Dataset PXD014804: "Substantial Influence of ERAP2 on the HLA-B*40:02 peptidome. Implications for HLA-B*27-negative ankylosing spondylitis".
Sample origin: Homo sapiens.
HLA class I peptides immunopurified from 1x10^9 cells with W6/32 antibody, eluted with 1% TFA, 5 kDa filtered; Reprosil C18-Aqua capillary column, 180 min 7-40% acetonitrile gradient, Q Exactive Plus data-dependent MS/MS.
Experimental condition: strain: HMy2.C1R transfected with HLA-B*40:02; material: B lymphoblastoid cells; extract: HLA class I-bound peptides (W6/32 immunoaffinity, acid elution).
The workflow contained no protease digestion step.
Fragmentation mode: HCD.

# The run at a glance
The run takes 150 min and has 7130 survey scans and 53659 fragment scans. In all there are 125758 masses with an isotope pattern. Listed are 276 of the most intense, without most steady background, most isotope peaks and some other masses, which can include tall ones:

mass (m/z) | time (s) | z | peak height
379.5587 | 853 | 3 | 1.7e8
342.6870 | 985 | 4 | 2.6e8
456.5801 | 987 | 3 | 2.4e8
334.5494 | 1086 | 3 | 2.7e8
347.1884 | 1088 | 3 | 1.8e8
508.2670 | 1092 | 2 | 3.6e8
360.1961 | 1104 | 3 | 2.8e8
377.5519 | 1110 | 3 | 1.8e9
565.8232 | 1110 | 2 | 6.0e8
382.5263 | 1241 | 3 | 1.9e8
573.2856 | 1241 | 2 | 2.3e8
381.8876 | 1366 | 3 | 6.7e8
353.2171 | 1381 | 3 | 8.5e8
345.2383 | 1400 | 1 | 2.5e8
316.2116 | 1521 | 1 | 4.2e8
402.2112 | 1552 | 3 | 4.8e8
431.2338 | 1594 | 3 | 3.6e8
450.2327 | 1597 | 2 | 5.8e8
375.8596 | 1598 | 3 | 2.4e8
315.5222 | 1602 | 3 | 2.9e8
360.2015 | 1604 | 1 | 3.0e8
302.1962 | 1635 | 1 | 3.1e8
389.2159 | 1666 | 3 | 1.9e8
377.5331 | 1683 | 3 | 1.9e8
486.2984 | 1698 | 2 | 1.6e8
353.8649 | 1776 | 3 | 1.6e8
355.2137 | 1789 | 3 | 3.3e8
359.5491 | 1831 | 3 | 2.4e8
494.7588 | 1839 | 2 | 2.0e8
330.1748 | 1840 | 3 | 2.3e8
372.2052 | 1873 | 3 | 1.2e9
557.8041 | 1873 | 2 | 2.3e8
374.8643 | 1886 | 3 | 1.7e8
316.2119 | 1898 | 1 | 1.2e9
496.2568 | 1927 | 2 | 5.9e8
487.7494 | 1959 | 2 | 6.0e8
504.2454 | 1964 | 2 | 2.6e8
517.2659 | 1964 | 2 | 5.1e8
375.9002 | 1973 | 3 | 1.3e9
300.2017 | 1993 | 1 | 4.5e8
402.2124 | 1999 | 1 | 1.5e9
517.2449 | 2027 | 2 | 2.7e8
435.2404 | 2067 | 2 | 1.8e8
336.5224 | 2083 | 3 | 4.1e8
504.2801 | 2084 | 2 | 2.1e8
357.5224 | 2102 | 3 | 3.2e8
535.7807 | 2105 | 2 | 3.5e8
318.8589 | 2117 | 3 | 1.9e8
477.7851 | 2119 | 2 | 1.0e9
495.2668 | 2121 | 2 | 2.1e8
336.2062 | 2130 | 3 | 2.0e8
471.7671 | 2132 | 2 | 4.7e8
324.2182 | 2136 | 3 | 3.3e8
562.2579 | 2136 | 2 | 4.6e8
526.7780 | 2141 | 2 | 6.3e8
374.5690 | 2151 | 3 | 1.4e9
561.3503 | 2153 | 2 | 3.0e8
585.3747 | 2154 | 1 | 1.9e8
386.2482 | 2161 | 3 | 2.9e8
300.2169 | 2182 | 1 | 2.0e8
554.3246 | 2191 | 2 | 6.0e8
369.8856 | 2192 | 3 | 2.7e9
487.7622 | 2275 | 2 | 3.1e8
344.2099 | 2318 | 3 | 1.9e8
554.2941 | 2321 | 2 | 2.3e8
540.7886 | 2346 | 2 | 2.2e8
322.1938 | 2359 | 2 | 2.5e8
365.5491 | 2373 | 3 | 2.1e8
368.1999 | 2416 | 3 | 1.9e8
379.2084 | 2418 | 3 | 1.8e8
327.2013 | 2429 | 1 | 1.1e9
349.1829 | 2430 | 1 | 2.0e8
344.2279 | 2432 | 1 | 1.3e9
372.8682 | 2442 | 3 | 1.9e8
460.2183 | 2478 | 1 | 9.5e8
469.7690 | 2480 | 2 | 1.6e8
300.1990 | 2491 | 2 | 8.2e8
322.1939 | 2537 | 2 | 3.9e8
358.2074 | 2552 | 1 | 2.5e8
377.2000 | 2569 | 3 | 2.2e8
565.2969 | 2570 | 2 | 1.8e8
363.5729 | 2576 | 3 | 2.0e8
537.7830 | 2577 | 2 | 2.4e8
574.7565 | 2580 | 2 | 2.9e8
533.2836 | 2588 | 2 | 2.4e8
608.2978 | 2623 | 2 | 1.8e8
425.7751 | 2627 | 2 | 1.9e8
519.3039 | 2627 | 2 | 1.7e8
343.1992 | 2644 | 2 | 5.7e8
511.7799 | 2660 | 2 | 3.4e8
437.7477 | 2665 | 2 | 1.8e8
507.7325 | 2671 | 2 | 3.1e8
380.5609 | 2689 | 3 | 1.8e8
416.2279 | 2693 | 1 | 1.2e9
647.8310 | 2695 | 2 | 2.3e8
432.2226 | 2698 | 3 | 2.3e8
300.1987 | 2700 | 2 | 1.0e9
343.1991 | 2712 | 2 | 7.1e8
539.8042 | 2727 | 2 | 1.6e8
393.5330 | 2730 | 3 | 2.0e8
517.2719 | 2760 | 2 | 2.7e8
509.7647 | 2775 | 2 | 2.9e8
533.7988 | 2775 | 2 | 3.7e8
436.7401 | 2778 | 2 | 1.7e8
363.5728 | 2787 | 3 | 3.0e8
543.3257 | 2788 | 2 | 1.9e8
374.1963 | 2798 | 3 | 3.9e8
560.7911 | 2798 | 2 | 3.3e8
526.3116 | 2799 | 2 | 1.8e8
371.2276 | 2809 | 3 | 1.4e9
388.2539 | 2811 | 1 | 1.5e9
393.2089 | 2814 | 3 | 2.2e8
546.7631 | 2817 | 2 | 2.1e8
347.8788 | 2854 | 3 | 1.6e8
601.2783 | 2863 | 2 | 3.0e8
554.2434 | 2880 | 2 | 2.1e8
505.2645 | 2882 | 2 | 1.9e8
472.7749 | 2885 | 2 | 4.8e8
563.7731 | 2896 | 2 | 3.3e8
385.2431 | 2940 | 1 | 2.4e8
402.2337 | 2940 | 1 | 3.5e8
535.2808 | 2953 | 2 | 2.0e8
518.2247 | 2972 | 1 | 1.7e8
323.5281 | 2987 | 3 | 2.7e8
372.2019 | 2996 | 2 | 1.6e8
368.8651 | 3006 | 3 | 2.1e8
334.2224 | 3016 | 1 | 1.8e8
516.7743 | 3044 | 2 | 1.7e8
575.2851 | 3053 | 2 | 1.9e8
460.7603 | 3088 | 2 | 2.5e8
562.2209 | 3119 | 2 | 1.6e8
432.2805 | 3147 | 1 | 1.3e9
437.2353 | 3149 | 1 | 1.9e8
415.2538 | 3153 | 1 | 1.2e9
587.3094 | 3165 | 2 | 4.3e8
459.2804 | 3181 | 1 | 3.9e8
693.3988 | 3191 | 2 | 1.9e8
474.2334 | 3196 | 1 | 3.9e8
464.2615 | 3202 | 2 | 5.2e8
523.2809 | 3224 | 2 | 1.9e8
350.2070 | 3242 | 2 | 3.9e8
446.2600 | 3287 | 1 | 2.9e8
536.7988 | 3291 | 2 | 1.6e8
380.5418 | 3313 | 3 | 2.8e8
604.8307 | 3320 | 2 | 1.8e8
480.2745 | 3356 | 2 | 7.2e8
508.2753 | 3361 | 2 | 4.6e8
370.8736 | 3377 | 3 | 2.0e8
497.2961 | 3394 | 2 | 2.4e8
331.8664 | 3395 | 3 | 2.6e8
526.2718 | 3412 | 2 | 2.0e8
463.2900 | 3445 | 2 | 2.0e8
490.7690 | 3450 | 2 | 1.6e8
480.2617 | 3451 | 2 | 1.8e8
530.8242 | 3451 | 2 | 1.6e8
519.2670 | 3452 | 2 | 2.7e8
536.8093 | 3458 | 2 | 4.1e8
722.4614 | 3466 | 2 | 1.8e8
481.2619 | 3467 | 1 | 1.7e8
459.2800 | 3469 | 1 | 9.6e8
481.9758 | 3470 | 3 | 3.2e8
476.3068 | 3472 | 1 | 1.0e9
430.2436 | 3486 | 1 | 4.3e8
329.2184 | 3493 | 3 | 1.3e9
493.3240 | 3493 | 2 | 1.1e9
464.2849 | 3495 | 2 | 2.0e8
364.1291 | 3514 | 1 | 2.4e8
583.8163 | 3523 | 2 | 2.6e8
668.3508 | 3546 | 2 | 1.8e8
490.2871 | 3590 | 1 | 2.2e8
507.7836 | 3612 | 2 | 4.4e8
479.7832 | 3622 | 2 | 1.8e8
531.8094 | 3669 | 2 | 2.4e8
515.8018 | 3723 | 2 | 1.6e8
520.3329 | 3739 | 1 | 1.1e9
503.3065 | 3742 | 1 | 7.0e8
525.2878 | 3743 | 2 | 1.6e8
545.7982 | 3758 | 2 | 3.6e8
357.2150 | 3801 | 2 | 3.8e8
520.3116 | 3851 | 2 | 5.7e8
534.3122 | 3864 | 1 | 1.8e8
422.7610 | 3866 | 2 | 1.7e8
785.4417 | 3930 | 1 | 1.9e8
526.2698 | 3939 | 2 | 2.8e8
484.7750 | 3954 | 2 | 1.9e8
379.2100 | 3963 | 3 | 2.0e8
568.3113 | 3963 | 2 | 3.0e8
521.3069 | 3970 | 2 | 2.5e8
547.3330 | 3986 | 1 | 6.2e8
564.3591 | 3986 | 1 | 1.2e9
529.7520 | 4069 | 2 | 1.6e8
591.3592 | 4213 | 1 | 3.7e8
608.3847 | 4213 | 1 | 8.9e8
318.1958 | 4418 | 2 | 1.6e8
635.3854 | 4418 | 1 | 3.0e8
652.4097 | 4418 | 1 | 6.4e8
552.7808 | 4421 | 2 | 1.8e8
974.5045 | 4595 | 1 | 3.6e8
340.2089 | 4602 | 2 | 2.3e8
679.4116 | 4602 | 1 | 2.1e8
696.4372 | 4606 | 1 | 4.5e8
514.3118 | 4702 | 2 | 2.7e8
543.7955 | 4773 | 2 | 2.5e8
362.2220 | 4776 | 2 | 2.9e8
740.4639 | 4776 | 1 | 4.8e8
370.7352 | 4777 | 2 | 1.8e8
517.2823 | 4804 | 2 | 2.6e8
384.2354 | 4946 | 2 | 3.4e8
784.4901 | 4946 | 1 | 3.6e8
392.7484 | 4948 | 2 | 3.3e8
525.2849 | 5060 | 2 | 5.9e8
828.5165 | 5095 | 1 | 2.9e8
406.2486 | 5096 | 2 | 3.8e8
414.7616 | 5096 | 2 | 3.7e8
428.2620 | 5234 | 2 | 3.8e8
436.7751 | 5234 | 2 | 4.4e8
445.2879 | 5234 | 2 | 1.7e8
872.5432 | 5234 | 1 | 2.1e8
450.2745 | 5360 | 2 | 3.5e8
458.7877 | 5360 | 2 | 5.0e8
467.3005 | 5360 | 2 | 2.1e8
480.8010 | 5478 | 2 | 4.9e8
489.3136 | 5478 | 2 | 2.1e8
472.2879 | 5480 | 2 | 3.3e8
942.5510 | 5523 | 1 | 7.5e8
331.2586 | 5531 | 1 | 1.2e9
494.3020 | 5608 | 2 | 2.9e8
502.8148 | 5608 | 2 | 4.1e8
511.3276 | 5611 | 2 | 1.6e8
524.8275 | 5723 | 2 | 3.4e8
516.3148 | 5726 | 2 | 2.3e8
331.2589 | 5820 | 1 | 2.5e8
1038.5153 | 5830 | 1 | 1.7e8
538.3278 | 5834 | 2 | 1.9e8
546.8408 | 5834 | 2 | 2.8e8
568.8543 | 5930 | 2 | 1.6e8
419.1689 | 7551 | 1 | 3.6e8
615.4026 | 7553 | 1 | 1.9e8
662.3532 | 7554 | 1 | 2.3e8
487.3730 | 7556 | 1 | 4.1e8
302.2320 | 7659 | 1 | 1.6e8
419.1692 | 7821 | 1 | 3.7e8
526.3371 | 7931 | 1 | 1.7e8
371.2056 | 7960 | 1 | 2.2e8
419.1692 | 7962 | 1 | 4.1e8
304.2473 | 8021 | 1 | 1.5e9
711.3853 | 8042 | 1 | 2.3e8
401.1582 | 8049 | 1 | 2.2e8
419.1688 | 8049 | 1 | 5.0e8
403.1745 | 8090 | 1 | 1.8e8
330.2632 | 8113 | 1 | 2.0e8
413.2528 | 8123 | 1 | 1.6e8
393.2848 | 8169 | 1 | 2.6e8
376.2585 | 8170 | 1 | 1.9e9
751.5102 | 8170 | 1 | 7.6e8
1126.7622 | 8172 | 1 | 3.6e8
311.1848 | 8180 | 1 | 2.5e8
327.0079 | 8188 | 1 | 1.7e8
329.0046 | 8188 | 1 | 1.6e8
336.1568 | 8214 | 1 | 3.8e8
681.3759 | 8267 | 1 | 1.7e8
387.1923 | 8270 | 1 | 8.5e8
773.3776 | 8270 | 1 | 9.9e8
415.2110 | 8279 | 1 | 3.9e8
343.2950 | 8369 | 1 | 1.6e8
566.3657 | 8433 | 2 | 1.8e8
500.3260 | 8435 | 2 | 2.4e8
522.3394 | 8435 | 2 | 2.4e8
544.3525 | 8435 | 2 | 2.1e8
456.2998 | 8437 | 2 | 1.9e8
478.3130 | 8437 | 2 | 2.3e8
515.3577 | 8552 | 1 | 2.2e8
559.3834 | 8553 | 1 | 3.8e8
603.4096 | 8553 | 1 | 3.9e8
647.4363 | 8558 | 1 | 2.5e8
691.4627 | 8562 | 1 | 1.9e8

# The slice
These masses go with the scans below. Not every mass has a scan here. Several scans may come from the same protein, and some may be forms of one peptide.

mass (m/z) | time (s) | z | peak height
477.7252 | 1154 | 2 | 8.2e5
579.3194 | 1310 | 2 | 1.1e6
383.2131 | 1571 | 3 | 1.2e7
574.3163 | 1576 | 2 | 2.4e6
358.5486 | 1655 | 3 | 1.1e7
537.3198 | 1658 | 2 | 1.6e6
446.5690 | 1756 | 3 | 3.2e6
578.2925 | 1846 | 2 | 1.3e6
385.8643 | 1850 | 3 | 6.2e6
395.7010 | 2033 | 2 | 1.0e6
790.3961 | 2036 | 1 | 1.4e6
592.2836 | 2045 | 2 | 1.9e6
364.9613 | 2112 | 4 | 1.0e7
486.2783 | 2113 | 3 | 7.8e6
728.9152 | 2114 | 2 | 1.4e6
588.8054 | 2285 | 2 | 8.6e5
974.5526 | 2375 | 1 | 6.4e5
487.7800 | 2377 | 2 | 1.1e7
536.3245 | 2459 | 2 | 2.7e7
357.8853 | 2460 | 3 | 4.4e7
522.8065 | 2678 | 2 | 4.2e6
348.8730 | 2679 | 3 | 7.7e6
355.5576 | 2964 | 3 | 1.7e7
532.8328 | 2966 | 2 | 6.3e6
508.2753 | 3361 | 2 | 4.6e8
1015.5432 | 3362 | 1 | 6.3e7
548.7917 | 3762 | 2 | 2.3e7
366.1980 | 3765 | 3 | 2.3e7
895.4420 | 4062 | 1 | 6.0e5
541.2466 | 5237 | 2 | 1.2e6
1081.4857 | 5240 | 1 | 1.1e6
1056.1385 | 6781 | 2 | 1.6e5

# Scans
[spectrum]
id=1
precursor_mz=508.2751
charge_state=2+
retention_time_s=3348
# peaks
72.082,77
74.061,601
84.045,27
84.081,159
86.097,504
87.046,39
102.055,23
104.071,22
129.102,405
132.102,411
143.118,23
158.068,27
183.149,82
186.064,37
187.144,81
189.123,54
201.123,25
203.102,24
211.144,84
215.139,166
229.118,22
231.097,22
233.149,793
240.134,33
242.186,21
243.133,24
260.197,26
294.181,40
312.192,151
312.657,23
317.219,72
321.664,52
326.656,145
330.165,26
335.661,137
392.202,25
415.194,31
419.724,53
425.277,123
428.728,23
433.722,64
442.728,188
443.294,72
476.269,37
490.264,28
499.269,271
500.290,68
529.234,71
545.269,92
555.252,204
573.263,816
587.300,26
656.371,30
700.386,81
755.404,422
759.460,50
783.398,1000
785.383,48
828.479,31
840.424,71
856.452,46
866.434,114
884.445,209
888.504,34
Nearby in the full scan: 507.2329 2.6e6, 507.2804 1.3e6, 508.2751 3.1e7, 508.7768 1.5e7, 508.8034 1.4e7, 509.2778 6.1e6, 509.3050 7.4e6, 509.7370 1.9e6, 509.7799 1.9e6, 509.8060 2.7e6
ID: REEGTPLTL
Match probability: 99%
Source protein: Nucleolar complex protein 2 homolog (NOC2L, Q9Y3T9)
Ion assignments: {"783.398": "b(7)", "573.263": "b(5)", "233.149": "y(2)", "74.061": "T immonium", "86.097": "L/I immonium", "755.404": "a(7)", "132.102": "y(1)", "499.269": "p-H2O(2+)", "884.445": "b(8)", "555.252": "b(5)-H2O", "442.728": "b(8)(2+)", "215.139": "y(2)-H2O", "312.192": "int TPL", "326.656": "b(6)-H2O(2+)", "335.661": "b(6)(2+)", "425.277": "y(4)-H2O", "866.434": "b(8)-H2O", "545.269": "a(5)", "211.144": "int PL", "183.149": "int PL-CO", "433.722": "b(8)-H2O(2+)", "856.452": "a(8)", "294.181": "int TPL-H2O", "415.194": "b(3)", "84.045": "E-H2O immonium", "392.202": "b(7)(2+)", "102.055": "E immonium"}
Likely co-fragmented peptide: KESELLKGL [z=2] - y(2) 189.123, y(3) 317.219, b(5) 587.300, b(6) 700.386, y(7) 759.460, b(7) 828.479, y(8) 888.504

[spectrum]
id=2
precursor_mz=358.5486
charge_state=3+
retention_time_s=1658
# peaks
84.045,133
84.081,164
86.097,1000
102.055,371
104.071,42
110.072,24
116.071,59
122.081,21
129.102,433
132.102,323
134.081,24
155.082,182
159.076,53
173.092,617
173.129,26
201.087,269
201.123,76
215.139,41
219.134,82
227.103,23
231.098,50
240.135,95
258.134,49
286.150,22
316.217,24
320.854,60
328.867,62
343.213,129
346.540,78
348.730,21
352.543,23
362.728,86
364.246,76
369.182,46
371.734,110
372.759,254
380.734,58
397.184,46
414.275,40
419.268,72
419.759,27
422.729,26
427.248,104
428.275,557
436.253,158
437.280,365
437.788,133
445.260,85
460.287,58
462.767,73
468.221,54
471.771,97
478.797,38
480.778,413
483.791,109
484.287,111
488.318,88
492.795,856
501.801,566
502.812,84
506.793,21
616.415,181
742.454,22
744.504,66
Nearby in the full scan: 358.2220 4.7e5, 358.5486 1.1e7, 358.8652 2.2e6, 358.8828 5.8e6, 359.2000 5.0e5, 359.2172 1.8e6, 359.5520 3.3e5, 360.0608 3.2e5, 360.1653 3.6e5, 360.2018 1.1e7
ID: AEEKKRLSL
Match probability: 99%
Source protein: Calcium-independent phospholipase A2-gamma (PNPLA8, Q9NP80)
Ion assignments: {"86.097": "L/I immonium", "492.795": "y(8)-H2O(2+)", "173.092": "a(2)", "501.801": "y(8)(2+)", "428.275": "y(7)-H2O(2+)", "102.055": "E immonium", "437.280": "y(7)(2+)", "132.102": "y(1)", "201.087": "b(2)", "372.759": "y(6)(2+)", "616.415": "y(5)", "84.081": "K-NH3 immonium", "84.045": "E-H2O immonium", "471.771": "b(8)(2+)", "488.318": "y(4)", "219.134": "y(2)", "201.123": "y(2)-H2O", "364.246": "y(6)-NH3(2+)", "462.767": "b(8)-H2O(2+)", "744.504": "y(6)", "352.543": "p-H2O(3+)"}

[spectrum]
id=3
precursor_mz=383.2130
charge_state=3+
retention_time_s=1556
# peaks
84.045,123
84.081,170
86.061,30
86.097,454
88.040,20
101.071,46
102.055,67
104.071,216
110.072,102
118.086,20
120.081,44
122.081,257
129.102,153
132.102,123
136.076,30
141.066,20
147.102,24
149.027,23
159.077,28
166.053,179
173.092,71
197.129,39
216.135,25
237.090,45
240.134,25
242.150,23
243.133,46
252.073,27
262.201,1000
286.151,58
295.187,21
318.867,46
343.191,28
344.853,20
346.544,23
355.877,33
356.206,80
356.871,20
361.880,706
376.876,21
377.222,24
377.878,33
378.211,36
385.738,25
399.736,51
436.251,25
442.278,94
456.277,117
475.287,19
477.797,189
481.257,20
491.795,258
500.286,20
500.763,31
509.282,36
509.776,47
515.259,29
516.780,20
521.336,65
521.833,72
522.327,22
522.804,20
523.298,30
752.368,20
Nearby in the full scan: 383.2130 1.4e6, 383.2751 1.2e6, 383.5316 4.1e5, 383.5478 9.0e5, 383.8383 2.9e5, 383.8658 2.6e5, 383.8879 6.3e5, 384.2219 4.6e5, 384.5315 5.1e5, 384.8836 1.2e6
ID: REKDRLLAM(+15.99)
Match probability: 99%
Source protein: THAP domain-containing protein 11 (THAP11, Q96EK4)
Ion assignments: {"361.880": "p-CH4SO(3+)", "86.097": "L/I immonium", "491.795": "b(8)(2+)", "166.053": "y(1)", "84.081": "K-NH3 immonium", "84.045": "E-H2O immonium", "456.277": "b(7)(2+)", "173.092": "y(2)-CH4SO", "102.055": "E immonium", "286.151": "b(2)", "399.736": "b(6)(2+)", "237.090": "y(2)", "343.191": "b(5)(2+)", "88.040": "D immonium"}

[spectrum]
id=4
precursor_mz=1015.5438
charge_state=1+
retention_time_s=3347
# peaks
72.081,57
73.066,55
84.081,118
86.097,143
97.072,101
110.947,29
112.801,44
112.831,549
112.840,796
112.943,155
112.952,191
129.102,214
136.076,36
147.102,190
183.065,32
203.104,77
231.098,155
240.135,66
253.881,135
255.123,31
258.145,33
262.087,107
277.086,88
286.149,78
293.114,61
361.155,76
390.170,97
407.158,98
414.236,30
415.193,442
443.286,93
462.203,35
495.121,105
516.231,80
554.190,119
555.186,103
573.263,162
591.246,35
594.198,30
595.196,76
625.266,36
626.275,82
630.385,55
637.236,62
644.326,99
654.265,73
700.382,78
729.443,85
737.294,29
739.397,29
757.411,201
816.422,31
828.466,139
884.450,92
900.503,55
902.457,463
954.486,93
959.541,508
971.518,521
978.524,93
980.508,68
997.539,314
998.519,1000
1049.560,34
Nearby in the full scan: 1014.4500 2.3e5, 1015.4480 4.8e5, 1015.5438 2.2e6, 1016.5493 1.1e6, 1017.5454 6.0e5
Same neutral mass as scan 1, in a different charge state and at about the same time. Shared peaks include that scan's b(3), b(5) and b(8).
ID: REEGTPLTL
Match probability: 98%
Source protein: Nucleolar complex protein 2 homolog (NOC2L, Q9Y3T9)
Ion assignments: {"998.519": "p-NH3", "415.193": "b(3)", "997.539": "p-H2O", "573.263": "b(5)", "86.097": "L/I immonium", "443.286": "y(4)", "884.450": "b(8)", "286.149": "b(2)"}

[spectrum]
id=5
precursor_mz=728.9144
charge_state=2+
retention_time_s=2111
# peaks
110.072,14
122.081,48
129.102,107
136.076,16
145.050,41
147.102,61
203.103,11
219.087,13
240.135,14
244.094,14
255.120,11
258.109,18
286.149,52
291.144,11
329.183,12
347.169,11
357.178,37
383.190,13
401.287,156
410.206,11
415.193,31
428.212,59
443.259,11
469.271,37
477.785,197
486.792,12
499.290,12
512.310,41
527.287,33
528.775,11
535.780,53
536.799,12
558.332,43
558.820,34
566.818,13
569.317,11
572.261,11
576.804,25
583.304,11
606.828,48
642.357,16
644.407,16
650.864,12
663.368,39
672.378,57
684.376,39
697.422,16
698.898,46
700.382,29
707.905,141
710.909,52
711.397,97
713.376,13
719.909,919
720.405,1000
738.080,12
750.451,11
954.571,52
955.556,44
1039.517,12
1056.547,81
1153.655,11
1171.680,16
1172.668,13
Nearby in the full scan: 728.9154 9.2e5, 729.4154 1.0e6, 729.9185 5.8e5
ID: REELREKDRLL
Match probability: 99%
Source protein: THAP domain-containing protein 11 (THAP11, Q96EK4)
Ion assignments: {"720.405": "p-NH3(2+)", "719.909": "p-H2O(2+)", "401.287": "y(3)", "1056.547": "b(8)", "286.149": "b(2)", "606.828": "b(9)(2+)", "663.368": "b(10)(2+)", "684.376": "b(5)", "415.193": "b(3)", "1171.680": "y(9)", "642.357": "y(10)-NH3(2+)", "644.407": "y(5)", "499.290": "y(4)-NH3", "1039.517": "b(8)-NH3", "650.864": "y(10)(2+)", "528.775": "b(8)(2+)"}

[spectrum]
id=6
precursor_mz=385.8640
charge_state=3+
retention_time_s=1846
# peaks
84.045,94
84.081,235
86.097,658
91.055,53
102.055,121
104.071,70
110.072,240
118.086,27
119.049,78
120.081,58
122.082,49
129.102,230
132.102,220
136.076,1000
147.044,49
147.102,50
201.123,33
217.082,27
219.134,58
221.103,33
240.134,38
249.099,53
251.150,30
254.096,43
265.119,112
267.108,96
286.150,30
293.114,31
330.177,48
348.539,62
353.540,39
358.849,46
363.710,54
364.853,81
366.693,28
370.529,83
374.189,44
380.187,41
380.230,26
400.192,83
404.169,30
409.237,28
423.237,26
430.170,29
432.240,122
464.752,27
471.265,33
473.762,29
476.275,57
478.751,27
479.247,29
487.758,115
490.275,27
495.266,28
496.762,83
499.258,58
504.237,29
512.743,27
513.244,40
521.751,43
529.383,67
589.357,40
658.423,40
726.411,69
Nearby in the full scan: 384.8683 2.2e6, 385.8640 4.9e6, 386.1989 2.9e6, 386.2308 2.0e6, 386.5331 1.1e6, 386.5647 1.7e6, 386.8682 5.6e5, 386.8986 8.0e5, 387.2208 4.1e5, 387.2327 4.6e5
ID: YEHHLKESL
Match probability: 99%
Source protein: TATA box-binding protein-associated factor RNA polymerase I subunit D (TAF1D, Q9H5J8)
Ion assignments: {"136.076": "Y immonium", "86.097": "L/I immonium", "110.072": "H immonium", "84.081": "K-NH3 immonium", "132.102": "y(1)", "432.240": "y(7)(2+)", "102.055": "E immonium", "487.758": "y(8)-H2O(2+)", "265.119": "a(2)", "267.108": "int EH", "84.045": "E-H2O immonium", "496.762": "y(8)(2+)", "726.411": "y(6)", "219.134": "y(2)", "476.275": "y(4)", "363.710": "y(6)(2+)", "249.099": "int EH-H2O", "380.187": "p-NH3(3+)", "589.357": "y(5)", "201.123": "y(2)-H2O", "293.114": "b(2)", "251.150": "int HL", "404.169": "int EHH", "430.170": "b(3)", "504.237": "b(8)-NH3(2+)", "217.082": "int ES", "512.743": "b(8)(2+)", "423.237": "y(7)-H2O(2+)"}

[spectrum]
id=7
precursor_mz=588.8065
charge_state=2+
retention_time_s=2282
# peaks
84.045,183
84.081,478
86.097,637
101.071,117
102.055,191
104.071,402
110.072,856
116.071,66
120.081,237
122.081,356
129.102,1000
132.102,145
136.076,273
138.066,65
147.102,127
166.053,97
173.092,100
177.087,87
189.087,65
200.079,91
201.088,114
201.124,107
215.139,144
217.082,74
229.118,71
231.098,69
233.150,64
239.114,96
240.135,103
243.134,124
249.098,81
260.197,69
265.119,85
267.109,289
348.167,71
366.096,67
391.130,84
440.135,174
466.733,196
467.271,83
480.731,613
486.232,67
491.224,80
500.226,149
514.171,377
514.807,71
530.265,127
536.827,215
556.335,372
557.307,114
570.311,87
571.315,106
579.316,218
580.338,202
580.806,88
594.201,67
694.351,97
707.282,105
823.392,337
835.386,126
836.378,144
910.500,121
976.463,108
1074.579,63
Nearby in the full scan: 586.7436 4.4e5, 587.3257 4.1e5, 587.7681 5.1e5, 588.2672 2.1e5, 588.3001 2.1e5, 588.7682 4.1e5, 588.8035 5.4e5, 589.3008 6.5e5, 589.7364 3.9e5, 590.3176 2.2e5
ID: HEVITNEHVV
Match probability: 99%
Source protein: GON-4-like protein (GON4L, Q3T8J9)
Ion assignments: {"110.072": "H immonium", "86.097": "L/I immonium", "480.731": "b(8)(2+)", "823.392": "b(7)", "267.109": "b(2)", "102.055": "E immonium", "84.045": "E-H2O immonium", "530.265": "b(9)(2+)", "910.500": "y(8)", "694.351": "b(6)", "239.114": "a(2)", "249.098": "b(2)-H2O", "348.167": "b(3)-H2O"}

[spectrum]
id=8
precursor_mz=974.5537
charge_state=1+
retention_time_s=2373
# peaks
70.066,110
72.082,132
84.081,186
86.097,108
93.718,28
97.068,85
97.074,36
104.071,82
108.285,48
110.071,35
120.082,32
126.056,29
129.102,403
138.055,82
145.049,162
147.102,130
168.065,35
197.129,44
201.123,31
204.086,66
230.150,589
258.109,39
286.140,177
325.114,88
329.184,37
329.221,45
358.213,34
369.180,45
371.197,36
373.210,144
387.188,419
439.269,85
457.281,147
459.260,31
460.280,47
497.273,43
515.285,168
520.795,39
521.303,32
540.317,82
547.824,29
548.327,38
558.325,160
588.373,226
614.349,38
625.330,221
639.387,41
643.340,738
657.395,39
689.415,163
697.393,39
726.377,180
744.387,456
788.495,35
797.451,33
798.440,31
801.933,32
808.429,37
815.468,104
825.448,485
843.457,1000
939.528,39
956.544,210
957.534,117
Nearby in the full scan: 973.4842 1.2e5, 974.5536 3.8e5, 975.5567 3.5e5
ID: GEVTKQTVL
Match probability: 99%
Source protein: GON-4-like protein (GON4L, Q3T8J9)
Ion assignments: {"843.457": "b(8)", "643.340": "b(6)", "230.150": "int TK", "825.448": "b(8)-H2O", "744.387": "b(7)", "387.188": "b(4)", "588.373": "y(5)", "625.330": "b(6)-H2O", "956.544": "p-H2O", "84.081": "K-NH3 immonium", "726.377": "b(7)-H2O", "286.140": "b(3)", "515.285": "b(5)", "689.415": "y(6)", "457.281": "int VTKQ", "72.082": "V immonium", "957.534": "p-NH3", "86.097": "L/I immonium", "815.468": "a(8)", "460.280": "y(4)", "369.180": "b(4)-H2O", "329.221": "int VTK", "497.273": "b(5)-H2O", "329.184": "int QTV", "788.495": "y(7)", "201.123": "int VT"}

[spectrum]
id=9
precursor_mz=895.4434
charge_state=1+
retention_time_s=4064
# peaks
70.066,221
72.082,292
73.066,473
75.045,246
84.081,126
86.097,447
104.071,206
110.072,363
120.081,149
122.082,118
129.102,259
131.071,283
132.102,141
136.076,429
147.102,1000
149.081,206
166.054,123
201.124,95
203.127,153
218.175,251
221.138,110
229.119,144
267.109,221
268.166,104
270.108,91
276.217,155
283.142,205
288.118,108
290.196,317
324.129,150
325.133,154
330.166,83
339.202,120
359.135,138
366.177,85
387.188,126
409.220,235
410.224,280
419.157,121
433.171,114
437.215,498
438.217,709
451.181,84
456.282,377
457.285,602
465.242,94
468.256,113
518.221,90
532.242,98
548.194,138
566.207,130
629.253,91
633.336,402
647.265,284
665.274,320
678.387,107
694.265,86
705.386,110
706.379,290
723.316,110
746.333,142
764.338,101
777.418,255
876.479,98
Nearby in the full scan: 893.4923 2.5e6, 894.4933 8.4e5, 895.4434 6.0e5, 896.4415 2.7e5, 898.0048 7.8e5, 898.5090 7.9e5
ID: TEGYDVVL
Match probability: 99%
Source protein: Pleckstrin homology domain-containing family G member 1 (PLEKHG1, Q9ULL1)
Ion assignments: {"86.097": "L/I immonium", "136.076": "Y immonium", "665.274": "b(6)", "72.082": "V immonium", "647.265": "b(6)-H2O", "746.333": "b(7)-H2O", "132.102": "y(1)", "548.194": "b(5)-H2O", "566.207": "b(5)", "433.171": "b(4)-H2O", "288.118": "b(3)", "764.338": "b(7)", "451.181": "b(4)"}

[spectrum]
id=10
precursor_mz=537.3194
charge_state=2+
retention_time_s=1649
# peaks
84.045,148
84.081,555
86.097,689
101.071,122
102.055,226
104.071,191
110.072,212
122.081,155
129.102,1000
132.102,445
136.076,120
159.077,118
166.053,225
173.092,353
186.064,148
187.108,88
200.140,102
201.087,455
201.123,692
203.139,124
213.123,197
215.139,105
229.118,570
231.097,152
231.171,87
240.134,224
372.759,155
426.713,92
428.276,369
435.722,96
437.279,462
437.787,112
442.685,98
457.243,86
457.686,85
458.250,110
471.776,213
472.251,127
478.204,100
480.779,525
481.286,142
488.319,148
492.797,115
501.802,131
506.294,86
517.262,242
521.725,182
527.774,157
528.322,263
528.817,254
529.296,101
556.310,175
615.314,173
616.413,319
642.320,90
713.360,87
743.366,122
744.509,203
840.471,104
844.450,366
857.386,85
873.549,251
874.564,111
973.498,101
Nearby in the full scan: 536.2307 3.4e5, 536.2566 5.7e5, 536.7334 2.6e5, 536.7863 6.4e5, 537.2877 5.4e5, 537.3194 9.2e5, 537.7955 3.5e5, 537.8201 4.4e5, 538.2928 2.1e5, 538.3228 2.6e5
Same neutral mass as scan 2, in a different charge state and at about the same time. The peaks in common include scan 2's b(8)(2+), y(1), y(4), y(5), y(6), y(6)(2+), y(7)(2+) and y(8)(2+).
ID: AEEKKRLSL
Match probability: 99%
Source protein: Calcium-independent phospholipase A2-gamma (PNPLA8, Q9NP80)
Ion assignments: {"201.123": "y(2)-H2O", "86.097": "L/I immonium", "84.081": "K-NH3 immonium", "437.279": "y(7)(2+)", "201.087": "b(2)", "132.102": "y(1)", "428.276": "y(7)-H2O(2+)", "173.092": "a(2)", "616.413": "y(5)", "873.549": "y(7)", "102.055": "E immonium", "471.776": "b(8)(2+)", "744.509": "y(6)", "372.759": "y(6)(2+)", "488.319": "y(4)", "84.045": "E-H2O immonium", "501.802": "y(8)(2+)", "492.797": "y(8)-H2O(2+)"}

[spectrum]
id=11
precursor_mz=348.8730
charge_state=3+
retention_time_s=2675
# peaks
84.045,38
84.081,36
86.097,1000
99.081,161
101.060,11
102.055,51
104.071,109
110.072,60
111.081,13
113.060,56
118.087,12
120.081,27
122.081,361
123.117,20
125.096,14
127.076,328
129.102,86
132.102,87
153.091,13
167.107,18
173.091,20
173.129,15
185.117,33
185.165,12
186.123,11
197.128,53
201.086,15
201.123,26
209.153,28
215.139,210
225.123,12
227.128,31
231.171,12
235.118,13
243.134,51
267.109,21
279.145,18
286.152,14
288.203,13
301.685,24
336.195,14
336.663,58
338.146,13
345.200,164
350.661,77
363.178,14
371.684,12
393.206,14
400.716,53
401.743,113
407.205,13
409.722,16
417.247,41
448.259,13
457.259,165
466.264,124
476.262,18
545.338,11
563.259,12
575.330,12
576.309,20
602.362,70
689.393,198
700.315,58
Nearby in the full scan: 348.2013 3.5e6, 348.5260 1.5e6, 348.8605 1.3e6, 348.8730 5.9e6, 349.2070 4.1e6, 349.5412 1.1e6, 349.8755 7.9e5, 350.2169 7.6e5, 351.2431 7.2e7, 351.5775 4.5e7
ID: LEISGKERL
Match probability: 99%
Source protein: Nucleolar complex protein 2 homolog (NOC2L, Q9Y3T9)
Ion assignments: {"86.097": "L/I immonium", "215.139": "a(2)", "689.393": "y(6)", "457.259": "b(8)(2+)", "345.200": "y(6)(2+)", "466.264": "y(8)(2+)", "401.743": "y(7)(2+)", "132.102": "y(1)", "602.362": "y(5)", "102.055": "E immonium", "243.134": "b(2)", "417.247": "y(3)", "84.045": "E-H2O immonium", "84.081": "K-NH3 immonium", "201.123": "int IS", "301.685": "y(5)(2+)", "173.129": "int IS-CO", "286.152": "int ER", "336.195": "y(6)-H2O(2+)", "288.203": "y(2)", "225.123": "b(2)-H2O", "186.123": "int GK", "545.338": "y(4)"}

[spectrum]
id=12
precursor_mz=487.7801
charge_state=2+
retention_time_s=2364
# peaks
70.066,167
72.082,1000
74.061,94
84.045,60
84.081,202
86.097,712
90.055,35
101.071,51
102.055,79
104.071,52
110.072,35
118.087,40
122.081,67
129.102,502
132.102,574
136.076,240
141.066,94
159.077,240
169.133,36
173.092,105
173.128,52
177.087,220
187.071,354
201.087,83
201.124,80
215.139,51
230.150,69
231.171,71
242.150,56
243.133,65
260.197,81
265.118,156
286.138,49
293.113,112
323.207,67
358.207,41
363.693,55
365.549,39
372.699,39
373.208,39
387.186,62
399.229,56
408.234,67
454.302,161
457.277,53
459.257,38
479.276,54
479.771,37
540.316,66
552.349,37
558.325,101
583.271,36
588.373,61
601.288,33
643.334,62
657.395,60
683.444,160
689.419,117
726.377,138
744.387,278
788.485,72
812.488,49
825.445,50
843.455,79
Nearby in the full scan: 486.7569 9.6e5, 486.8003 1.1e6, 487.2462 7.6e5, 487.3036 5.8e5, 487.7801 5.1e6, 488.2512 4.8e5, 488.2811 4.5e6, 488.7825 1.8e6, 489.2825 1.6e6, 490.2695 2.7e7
The same neutral mass as scan 8, at another charge and at about the same time. The peaks in common include scan 8's b(3), b(4), b(6), b(7), b(8), y(5), y(6) and y(7).
ID: GEVTKQTVL
Match probability: 99%
Source protein: GON-4-like protein (GON4L, Q3T8J9)
Ion assignments: {"72.082": "V immonium", "86.097": "L/I immonium", "132.102": "y(1)", "187.071": "b(2)", "744.387": "b(7)", "159.077": "a(2)", "84.081": "K-NH3 immonium", "726.377": "b(7)-H2O", "689.419": "y(6)", "74.061": "T immonium", "201.124": "int VT", "843.455": "b(8)", "102.055": "E immonium", "788.485": "y(7)", "231.171": "y(2)", "230.150": "int TK", "387.186": "b(4)", "643.334": "b(6)", "588.373": "y(5)", "84.045": "E-H2O immonium", "363.693": "b(7)-H2O(2+)", "457.277": "int VTKQ", "173.128": "int VT-CO", "101.071": "Q immonium", "825.445": "b(8)-H2O", "286.138": "b(3)", "358.207": "int TKQ", "372.699": "b(7)(2+)", "459.257": "int TKQT"}

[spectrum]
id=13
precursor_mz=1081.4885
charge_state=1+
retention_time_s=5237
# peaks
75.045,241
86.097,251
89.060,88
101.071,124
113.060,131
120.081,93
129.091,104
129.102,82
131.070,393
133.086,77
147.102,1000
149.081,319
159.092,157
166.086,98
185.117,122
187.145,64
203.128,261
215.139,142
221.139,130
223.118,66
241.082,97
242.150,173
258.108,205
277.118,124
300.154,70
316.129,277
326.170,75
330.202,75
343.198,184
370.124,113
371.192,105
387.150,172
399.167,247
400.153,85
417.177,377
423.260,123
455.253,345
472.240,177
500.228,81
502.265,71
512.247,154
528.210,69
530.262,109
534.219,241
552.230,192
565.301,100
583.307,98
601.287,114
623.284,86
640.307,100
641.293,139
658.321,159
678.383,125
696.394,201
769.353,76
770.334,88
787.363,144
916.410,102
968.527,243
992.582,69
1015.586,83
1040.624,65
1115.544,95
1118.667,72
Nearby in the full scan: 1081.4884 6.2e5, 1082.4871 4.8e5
ID: WETLQEEF
Match probability: 99%
Source protein: Dynamin-like GTPase OPA1, mitochondrial (OPA1, O60313)
Ion assignments: {"417.177": "b(3)", "316.129": "b(2)", "86.097": "L/I immonium", "534.219": "y(4)-H2O", "552.230": "y(4)", "343.198": "int TLQ", "472.240": "int ETLQ", "387.150": "int QEE", "658.321": "b(5)", "159.092": "W immonium", "512.247": "b(4)-H2O", "787.363": "b(6)", "641.293": "b(5)-NH3", "277.118": "y(2)-H2O", "101.071": "Q immonium", "530.262": "b(4)", "371.192": "int LQE", "916.410": "b(7)", "640.307": "b(5)-H2O", "166.086": "y(1)", "120.081": "F immonium", "770.334": "b(6)-NH3", "769.353": "b(6)-H2O", "502.265": "a(4)"}

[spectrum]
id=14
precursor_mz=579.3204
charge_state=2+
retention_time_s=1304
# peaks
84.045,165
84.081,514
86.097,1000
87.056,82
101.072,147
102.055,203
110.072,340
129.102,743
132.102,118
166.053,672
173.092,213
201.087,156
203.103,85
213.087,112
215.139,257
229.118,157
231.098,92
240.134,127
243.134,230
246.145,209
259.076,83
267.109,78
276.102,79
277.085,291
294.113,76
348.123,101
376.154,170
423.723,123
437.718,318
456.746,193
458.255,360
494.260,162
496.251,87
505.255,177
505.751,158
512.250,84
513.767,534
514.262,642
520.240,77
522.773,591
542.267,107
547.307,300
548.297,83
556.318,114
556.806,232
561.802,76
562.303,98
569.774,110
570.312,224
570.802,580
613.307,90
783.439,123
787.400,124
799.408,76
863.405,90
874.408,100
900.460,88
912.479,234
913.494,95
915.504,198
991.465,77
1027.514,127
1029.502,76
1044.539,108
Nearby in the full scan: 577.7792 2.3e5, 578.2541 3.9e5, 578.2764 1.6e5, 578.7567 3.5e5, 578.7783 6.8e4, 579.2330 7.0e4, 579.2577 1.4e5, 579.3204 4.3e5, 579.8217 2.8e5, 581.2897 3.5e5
ID: IEKRQQENL
Match probability: 99%
Source protein: Adenylate cyclase type 7 (ADCY7, P51828)
Ion assignments: {"86.097": "L/I immonium", "514.262": "y(8)-NH3(2+)", "522.773": "y(8)(2+)", "570.802": "p-NH3(2+)", "513.767": "b(8)(2+)", "84.081": "K-NH3 immonium", "458.255": "y(7)(2+)", "215.139": "a(2)", "912.479": "b(7)", "243.134": "b(2)", "570.312": "p-H2O(2+)", "246.145": "y(2)", "102.055": "E immonium", "915.504": "y(7)", "456.746": "b(7)(2+)", "505.255": "b(8)-NH3(2+)", "84.045": "E-H2O immonium", "229.118": "y(2)-NH3", "101.072": "Q immonium", "1027.514": "y(8)-NH3", "787.400": "y(6)", "783.439": "b(6)", "132.102": "y(1)", "1044.539": "y(8)", "542.267": "int RQQE", "87.056": "N immonium"}

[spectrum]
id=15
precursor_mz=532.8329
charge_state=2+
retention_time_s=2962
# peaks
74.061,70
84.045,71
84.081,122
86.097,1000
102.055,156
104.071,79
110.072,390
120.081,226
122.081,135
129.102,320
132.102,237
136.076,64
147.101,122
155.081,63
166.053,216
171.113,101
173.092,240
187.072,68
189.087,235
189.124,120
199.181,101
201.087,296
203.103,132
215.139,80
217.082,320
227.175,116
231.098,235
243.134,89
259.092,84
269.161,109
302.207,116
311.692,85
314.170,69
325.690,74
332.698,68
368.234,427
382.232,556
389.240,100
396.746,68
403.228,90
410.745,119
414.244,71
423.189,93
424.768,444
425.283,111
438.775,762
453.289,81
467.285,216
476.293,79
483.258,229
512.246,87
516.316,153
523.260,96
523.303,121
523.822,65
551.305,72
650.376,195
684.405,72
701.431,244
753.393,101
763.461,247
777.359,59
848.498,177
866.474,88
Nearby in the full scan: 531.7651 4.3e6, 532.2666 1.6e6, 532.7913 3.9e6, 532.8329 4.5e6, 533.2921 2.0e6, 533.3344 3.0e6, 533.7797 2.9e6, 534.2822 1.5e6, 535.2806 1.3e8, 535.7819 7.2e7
ID: REKHVLLGL
Match probability: 99%
Source protein: FERM domain-containing protein 8 (FRMD8, Q9BZ67) (or a close relative)
Ion assignments: {"86.097": "L/I immonium", "438.775": "b(7)(2+)", "382.232": "b(6)(2+)", "110.072": "H immonium", "763.461": "b(6)", "132.102": "y(1)", "467.285": "b(8)(2+)", "650.376": "b(5)", "102.055": "E immonium", "84.081": "K-NH3 immonium", "189.124": "y(2)", "302.207": "y(3)", "171.113": "y(2)-H2O", "325.690": "b(5)(2+)", "551.305": "b(4)", "84.045": "E-H2O immonium", "414.244": "b(3)", "523.822": "p-H2O(2+)"}
Likely co-fragmented peptide: SEFGKLERV [z=2] - b(2) 217.082, y(3) 403.228, y(4) 516.316, y(6) 701.431, y(7) 848.498

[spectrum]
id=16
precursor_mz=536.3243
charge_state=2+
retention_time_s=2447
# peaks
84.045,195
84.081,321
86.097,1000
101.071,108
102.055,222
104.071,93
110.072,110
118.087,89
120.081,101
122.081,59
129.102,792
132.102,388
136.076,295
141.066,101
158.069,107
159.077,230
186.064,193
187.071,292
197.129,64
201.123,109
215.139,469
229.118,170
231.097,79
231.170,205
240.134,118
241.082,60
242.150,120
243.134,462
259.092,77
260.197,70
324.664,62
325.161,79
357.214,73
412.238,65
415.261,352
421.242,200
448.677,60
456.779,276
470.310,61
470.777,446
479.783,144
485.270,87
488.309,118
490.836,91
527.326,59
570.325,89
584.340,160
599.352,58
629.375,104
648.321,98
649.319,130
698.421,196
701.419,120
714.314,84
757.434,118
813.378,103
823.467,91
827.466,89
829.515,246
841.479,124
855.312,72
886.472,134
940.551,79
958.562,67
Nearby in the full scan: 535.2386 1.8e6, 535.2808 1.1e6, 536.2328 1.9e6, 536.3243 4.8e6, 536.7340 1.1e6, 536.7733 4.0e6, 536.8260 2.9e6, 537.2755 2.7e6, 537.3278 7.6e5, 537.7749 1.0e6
ID: LEKNVKEVL
Match probability: 99%
Source protein: Dynamin-like GTPase OPA1, mitochondrial (OPA1, O60313)
Ion assignments: {"86.097": "L/I immonium", "215.139": "a(2)", "243.134": "b(2)", "470.777": "b(8)(2+)", "132.102": "y(1)", "415.261": "y(7)(2+)", "84.081": "K-NH3 immonium", "829.515": "y(7)", "102.055": "E immonium", "231.170": "y(2)", "421.242": "b(7)(2+)", "84.045": "E-H2O immonium", "229.118": "int EV", "584.340": "b(5)", "479.783": "y(8)(2+)", "841.479": "b(7)", "701.419": "y(6)", "488.309": "y(4)", "201.123": "int EV-CO", "823.467": "b(7)-H2O", "485.270": "b(4)", "940.551": "b(8)", "357.214": "int VKE", "958.562": "y(8)", "412.238": "b(7)-H2O(2+)", "470.310": "int KNVK"}
Likely co-fragmented peptide: GEEQNRVQL [z=2] - b(2) 187.071, y(5) 629.375, b(6) 714.314, y(6) 757.434, y(7) 886.472

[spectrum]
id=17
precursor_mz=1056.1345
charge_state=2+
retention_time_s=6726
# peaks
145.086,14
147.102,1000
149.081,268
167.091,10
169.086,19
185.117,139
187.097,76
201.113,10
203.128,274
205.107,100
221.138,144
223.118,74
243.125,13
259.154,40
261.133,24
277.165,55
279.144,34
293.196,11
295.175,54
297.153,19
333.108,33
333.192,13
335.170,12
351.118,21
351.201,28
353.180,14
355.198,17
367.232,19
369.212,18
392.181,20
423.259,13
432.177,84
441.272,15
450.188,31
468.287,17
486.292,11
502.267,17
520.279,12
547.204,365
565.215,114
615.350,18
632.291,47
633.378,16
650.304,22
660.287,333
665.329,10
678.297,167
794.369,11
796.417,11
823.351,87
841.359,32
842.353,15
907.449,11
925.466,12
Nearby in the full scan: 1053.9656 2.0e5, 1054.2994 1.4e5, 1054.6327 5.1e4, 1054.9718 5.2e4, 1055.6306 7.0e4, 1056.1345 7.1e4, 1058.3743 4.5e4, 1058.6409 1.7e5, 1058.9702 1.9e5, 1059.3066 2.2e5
ID: unknown

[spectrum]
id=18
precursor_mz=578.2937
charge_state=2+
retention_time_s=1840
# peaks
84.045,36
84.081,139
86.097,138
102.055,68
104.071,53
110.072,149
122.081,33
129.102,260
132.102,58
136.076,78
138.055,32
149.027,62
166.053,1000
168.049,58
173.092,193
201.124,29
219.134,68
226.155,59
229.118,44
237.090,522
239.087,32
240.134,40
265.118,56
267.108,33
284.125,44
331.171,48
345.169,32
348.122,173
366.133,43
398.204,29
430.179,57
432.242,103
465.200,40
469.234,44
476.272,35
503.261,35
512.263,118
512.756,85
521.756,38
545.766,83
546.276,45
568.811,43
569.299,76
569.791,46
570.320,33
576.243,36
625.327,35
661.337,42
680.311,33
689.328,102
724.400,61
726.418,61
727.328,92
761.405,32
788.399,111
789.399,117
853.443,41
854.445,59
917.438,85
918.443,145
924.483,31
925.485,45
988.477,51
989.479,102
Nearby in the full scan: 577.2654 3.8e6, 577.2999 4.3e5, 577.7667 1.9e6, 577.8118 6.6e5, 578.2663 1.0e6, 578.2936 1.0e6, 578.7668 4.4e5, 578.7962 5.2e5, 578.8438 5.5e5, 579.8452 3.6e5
Same neutral mass as scan 6, in a different charge state and at about the same time. Shared peaks include that scan's b(3), y(1), y(2), y(4), y(6) and y(7)(2+).
ID: YEHHLKESL
Match probability: 99%
Source protein: TATA box-binding protein-associated factor RNA polymerase I subunit D (TAF1D, Q9H5J8)
Ion assignments: {"110.072": "H immonium", "84.081": "K-NH3 immonium", "86.097": "L/I immonium", "432.242": "y(7)(2+)", "136.076": "Y immonium", "569.299": "p-H2O(2+)", "102.055": "E immonium", "219.134": "y(2)", "726.418": "y(6)", "132.102": "y(1)", "430.179": "b(3)", "265.118": "a(2)", "569.791": "p-NH3(2+)", "469.234": "b(7)(2+)", "284.125": "b(4)(2+)", "84.045": "E-H2O immonium", "476.272": "y(4)", "680.311": "b(5)", "201.124": "y(2)-H2O"}

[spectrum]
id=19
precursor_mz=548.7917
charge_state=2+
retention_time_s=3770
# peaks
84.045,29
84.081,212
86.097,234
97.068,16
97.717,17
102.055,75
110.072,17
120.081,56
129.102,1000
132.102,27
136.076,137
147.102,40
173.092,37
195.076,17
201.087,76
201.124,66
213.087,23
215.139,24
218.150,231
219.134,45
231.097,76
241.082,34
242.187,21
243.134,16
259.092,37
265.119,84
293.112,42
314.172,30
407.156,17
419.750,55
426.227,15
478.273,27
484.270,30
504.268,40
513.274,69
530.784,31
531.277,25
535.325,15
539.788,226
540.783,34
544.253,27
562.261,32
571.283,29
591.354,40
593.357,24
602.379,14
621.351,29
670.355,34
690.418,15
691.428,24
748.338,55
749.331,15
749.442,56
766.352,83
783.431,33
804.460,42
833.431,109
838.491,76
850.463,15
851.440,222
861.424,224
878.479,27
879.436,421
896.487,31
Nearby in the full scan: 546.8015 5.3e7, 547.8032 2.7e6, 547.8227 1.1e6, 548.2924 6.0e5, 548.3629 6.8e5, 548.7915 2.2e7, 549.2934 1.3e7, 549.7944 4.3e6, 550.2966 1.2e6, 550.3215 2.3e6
ID: EEFRFGIKA
Match probability: 99%
Source protein: HAUS augmin-like complex subunit 1 (HAUS1, Q96CS2)
Ion assignments: {"879.436": "b(7)", "86.097": "L/I immonium", "218.150": "y(2)", "539.788": "p-H2O(2+)", "861.424": "b(7)-H2O", "851.440": "a(7)", "84.081": "K-NH3 immonium", "766.352": "b(6)", "231.097": "a(2)", "838.491": "y(7)", "102.055": "a(1)", "201.124": "y(2)-NH3", "120.081": "F immonium", "419.750": "y(7)(2+)", "748.338": "b(6)-H2O", "504.268": "b(8)(2+)", "259.092": "b(2)", "241.082": "b(2)-H2O", "562.261": "b(4)", "484.270": "y(8)(2+)", "84.045": "E-H2O immonium", "544.253": "b(4)-H2O", "691.428": "y(6)", "242.187": "int IK", "535.325": "y(5)", "749.331": "b(6)-NH3"}
Likely co-fragmented peptide: AELLVSHGASL [z=2] - y(1) 132.102, b(2) 201.087, y(2) 219.134, b(3) 314.172, y(6) 571.283, y(7) 670.355, y(8) 783.431

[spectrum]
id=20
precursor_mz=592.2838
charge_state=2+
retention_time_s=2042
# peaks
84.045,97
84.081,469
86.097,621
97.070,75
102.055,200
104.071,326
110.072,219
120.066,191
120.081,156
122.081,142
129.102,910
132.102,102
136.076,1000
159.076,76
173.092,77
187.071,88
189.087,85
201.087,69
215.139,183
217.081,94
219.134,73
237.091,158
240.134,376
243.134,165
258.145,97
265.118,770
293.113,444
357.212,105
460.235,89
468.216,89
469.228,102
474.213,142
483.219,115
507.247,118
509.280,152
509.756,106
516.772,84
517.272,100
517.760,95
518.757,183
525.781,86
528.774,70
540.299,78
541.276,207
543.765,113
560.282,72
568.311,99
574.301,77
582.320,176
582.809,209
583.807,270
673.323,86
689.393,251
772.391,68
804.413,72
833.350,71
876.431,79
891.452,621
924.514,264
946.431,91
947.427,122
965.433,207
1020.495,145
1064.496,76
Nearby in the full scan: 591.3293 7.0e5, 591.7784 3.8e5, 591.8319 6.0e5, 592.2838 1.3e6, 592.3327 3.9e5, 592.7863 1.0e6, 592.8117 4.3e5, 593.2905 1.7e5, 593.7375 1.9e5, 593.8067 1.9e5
ID: YESDVRNTVT
Match probability: 99%
Source protein: Calcium-independent phospholipase A2-gamma (PNPLA8, Q9NP80)
Ion assignments: {"136.076": "Y immonium", "265.118": "a(2)", "891.452": "y(8)", "293.113": "b(2)", "689.393": "y(6)", "965.433": "b(8)", "102.055": "y(1)-H2O", "120.066": "y(1)", "1020.495": "y(9)", "474.213": "b(8)-H2O(2+)", "947.427": "b(8)-H2O", "483.219": "b(8)(2+)", "84.045": "E-H2O immonium", "1064.496": "b(9)", "219.134": "y(2)", "804.413": "y(7)"}

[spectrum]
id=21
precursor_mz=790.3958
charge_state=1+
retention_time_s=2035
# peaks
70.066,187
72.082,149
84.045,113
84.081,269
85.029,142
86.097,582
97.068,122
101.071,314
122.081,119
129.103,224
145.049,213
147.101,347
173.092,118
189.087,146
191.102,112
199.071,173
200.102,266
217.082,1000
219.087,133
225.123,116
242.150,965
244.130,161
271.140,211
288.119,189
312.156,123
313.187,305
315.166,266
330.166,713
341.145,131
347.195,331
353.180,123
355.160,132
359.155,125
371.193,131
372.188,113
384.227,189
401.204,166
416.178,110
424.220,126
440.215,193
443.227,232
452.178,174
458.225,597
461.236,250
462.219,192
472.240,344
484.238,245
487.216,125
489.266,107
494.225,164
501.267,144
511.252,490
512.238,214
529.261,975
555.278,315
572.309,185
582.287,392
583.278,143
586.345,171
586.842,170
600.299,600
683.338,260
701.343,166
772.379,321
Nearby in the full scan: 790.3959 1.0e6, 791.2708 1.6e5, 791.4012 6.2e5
ID: SELQAATA
Match probability: 99%
Source protein: THAP domain-containing protein 11 (THAP11, Q96EK4)
Ion assignments: {"217.082": "b(2)", "529.261": "b(5)", "242.150": "int LQ", "330.166": "b(3)", "600.299": "b(6)", "458.225": "b(4)", "86.097": "L/I immonium", "511.252": "b(5)-H2O", "582.287": "b(6)-H2O", "772.379": "p-H2O", "101.071": "Q immonium", "313.187": "int LQA", "315.166": "y(4)-H2O", "200.102": "int QA", "683.338": "b(7)-H2O", "461.236": "y(5)", "443.227": "y(5)-H2O", "512.238": "b(5)-NH3", "271.140": "int QAA", "440.215": "b(4)-H2O", "384.227": "int LQAA", "701.343": "b(7)", "244.130": "y(3)-H2O", "189.087": "a(2)", "501.267": "a(5)", "583.278": "b(6)-NH3", "371.193": "int ELQ", "353.180": "int ELQ-H2O", "173.092": "y(2)-H2O", "84.045": "E-H2O immonium", "372.188": "int QAAT", "191.102": "y(2)"}

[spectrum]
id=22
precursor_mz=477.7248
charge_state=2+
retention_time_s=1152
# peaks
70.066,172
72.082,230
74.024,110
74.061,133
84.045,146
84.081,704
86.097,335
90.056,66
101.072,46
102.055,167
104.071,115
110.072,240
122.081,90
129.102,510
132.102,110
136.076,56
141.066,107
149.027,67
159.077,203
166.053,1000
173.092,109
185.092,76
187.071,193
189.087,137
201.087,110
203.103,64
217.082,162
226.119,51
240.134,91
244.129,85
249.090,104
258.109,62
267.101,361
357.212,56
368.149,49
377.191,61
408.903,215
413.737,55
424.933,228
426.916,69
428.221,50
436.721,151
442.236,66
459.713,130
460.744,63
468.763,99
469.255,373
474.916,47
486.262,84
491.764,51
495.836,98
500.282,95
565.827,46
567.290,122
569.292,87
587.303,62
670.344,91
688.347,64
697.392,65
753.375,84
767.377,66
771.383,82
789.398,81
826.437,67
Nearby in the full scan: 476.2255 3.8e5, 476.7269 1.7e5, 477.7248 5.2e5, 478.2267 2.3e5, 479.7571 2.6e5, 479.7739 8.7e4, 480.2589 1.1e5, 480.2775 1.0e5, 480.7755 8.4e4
ID: KDIETTTM(+15.99)
Match probability: 99%
Source protein: Lysine-specific demethylase RSBN1L (RSBN1L, Q6PCB5)
Ion assignments: {"166.053": "y(1)", "84.081": "K-NH3 immonium", "267.101": "y(2)", "86.097": "L/I immonium", "102.055": "E immonium", "84.045": "E-H2O immonium", "74.061": "T immonium", "249.090": "y(2)-H2O", "670.344": "b(6)-H2O", "569.292": "b(5)-H2O", "244.129": "b(2)", "771.383": "b(7)-H2O", "789.398": "b(7)", "688.347": "b(6)", "203.103": "y(2)-CH4SO", "587.303": "b(5)", "357.212": "b(3)", "226.119": "b(2)-H2O", "368.149": "y(3)"}

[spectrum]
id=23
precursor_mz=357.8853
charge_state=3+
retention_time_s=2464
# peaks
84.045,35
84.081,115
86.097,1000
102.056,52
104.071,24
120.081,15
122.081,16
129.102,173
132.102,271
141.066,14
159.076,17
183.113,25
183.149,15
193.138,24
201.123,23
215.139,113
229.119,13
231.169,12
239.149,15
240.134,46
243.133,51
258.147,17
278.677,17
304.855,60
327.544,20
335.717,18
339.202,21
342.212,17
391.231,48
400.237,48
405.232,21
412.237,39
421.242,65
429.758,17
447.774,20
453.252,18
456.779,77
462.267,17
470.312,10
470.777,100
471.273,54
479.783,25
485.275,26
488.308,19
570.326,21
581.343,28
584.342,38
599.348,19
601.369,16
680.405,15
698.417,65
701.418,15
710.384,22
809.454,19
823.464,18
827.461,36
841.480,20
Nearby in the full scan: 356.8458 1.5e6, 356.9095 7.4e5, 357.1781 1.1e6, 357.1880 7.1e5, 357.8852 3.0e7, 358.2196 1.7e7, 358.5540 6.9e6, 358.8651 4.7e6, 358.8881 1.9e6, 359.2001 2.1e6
Same neutral mass as scan 16, in a different charge state and at about the same time. The peaks in common include that scan's b(7), b(7)(2+), b(8)(2+), y(1), y(2), y(4), y(6) and y(8)(2+).
ID: LEKNVKEVL
Match probability: 99%
Source protein: Dynamin-like GTPase OPA1, mitochondrial (OPA1, O60313)
Ion assignments: {"86.097": "L/I immonium", "132.102": "y(1)", "84.081": "K-NH3 immonium", "215.139": "a(2)", "470.777": "b(8)(2+)", "421.242": "b(7)(2+)", "102.056": "E immonium", "243.133": "b(2)", "240.134": "int EK-H2O", "412.237": "b(7)-H2O(2+)", "584.342": "b(5)", "84.045": "E-H2O immonium", "485.275": "b(4)", "479.783": "y(8)(2+)", "201.123": "int EV-CO", "841.480": "b(7)", "488.308": "y(4)", "823.464": "b(7)-H2O", "342.212": "y(6)-H2O(2+)", "462.267": "b(8)-NH3(2+)", "258.147": "int EK", "701.418": "y(6)", "229.119": "int EV", "231.169": "y(2)", "470.312": "int KNVK"}

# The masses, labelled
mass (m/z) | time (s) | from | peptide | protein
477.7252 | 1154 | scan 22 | KDIETTTM(+15.99) | RSBN1L
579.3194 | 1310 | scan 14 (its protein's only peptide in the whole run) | IEKRQQENL | ADCY7 (rests on one peptide)
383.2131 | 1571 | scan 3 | REKDRLLAM(+15.99) | THAP11
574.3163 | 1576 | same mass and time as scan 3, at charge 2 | REKDRLLAM(+15.99) | THAP11
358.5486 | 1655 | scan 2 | AEEKKRLSL | PNPLA8
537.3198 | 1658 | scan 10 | AEEKKRLSL | PNPLA8
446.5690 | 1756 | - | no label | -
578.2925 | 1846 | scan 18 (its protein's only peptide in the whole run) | YEHHLKESL | TAF1D (rests on one peptide)
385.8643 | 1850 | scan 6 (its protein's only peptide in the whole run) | YEHHLKESL | TAF1D (rests on one peptide)
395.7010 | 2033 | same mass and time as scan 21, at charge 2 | SELQAATA | THAP11
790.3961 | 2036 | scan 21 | SELQAATA | THAP11
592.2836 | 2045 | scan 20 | YESDVRNTVT | PNPLA8
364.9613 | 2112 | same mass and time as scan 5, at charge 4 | REELREKDRLL | THAP11
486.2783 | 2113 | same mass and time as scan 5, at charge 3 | REELREKDRLL | THAP11
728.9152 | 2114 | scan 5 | REELREKDRLL | THAP11
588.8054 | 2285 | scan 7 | HEVITNEHVV | GON4L
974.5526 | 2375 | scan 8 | GEVTKQTVL | GON4L
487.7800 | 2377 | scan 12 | GEVTKQTVL | GON4L
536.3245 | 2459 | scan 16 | LEKNVKEVL | OPA1
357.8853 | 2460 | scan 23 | LEKNVKEVL | OPA1
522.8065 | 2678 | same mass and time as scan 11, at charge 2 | LEISGKERL | NOC2L
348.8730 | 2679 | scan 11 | LEISGKERL | NOC2L
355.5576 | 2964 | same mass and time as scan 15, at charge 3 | REKHVLLGL | FRMD8 (or a close relative)
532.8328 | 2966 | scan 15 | REKHVLLGL | FRMD8 (or a close relative)
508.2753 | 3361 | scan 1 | REEGTPLTL | NOC2L
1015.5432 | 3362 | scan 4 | REEGTPLTL | NOC2L
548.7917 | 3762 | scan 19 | EEFRFGIKA | HAUS1
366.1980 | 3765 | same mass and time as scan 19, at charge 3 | EEFRFGIKA | HAUS1
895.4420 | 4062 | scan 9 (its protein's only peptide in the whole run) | TEGYDVVL | PLEKHG1 (rests on one peptide)
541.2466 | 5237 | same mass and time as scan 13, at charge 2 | WETLQEEF | OPA1
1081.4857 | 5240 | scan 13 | WETLQEEF | OPA1
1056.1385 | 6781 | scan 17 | no label | -

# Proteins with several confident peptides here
- Scans 1, 4 and 11: 2 peptides of Nucleolar complex protein 2 homolog (NOC2L, Q9Y3T9). These scans cover residues 609-617 and 632-640 of its 749 residues.
- Scans 2, 10 and 20: 2 peptides of Calcium-independent phospholipase A2-gamma (PNPLA8, Q9NP80). These scans cover residues 340-348 and 663-672 of its 782 residues.
- Scans 3, 5 and 21: 3 peptides of THAP domain-containing protein 11 (THAP11, Q96EK4). These scans cover residues 209-216 and 293-305 of its 314 residues.
- Scans 7, 8 and 12: 2 peptides of GON-4-like protein (GON4L, Q3T8J9). These scans cover residues 296-305 and 1369-1377 of its 2241 residues.
- Scans 13, 16 and 23: 2 peptides of Dynamin-like GTPase OPA1, mitochondrial (OPA1, O60313). These scans cover residues 674-681 and 906-914 of its 960 residues.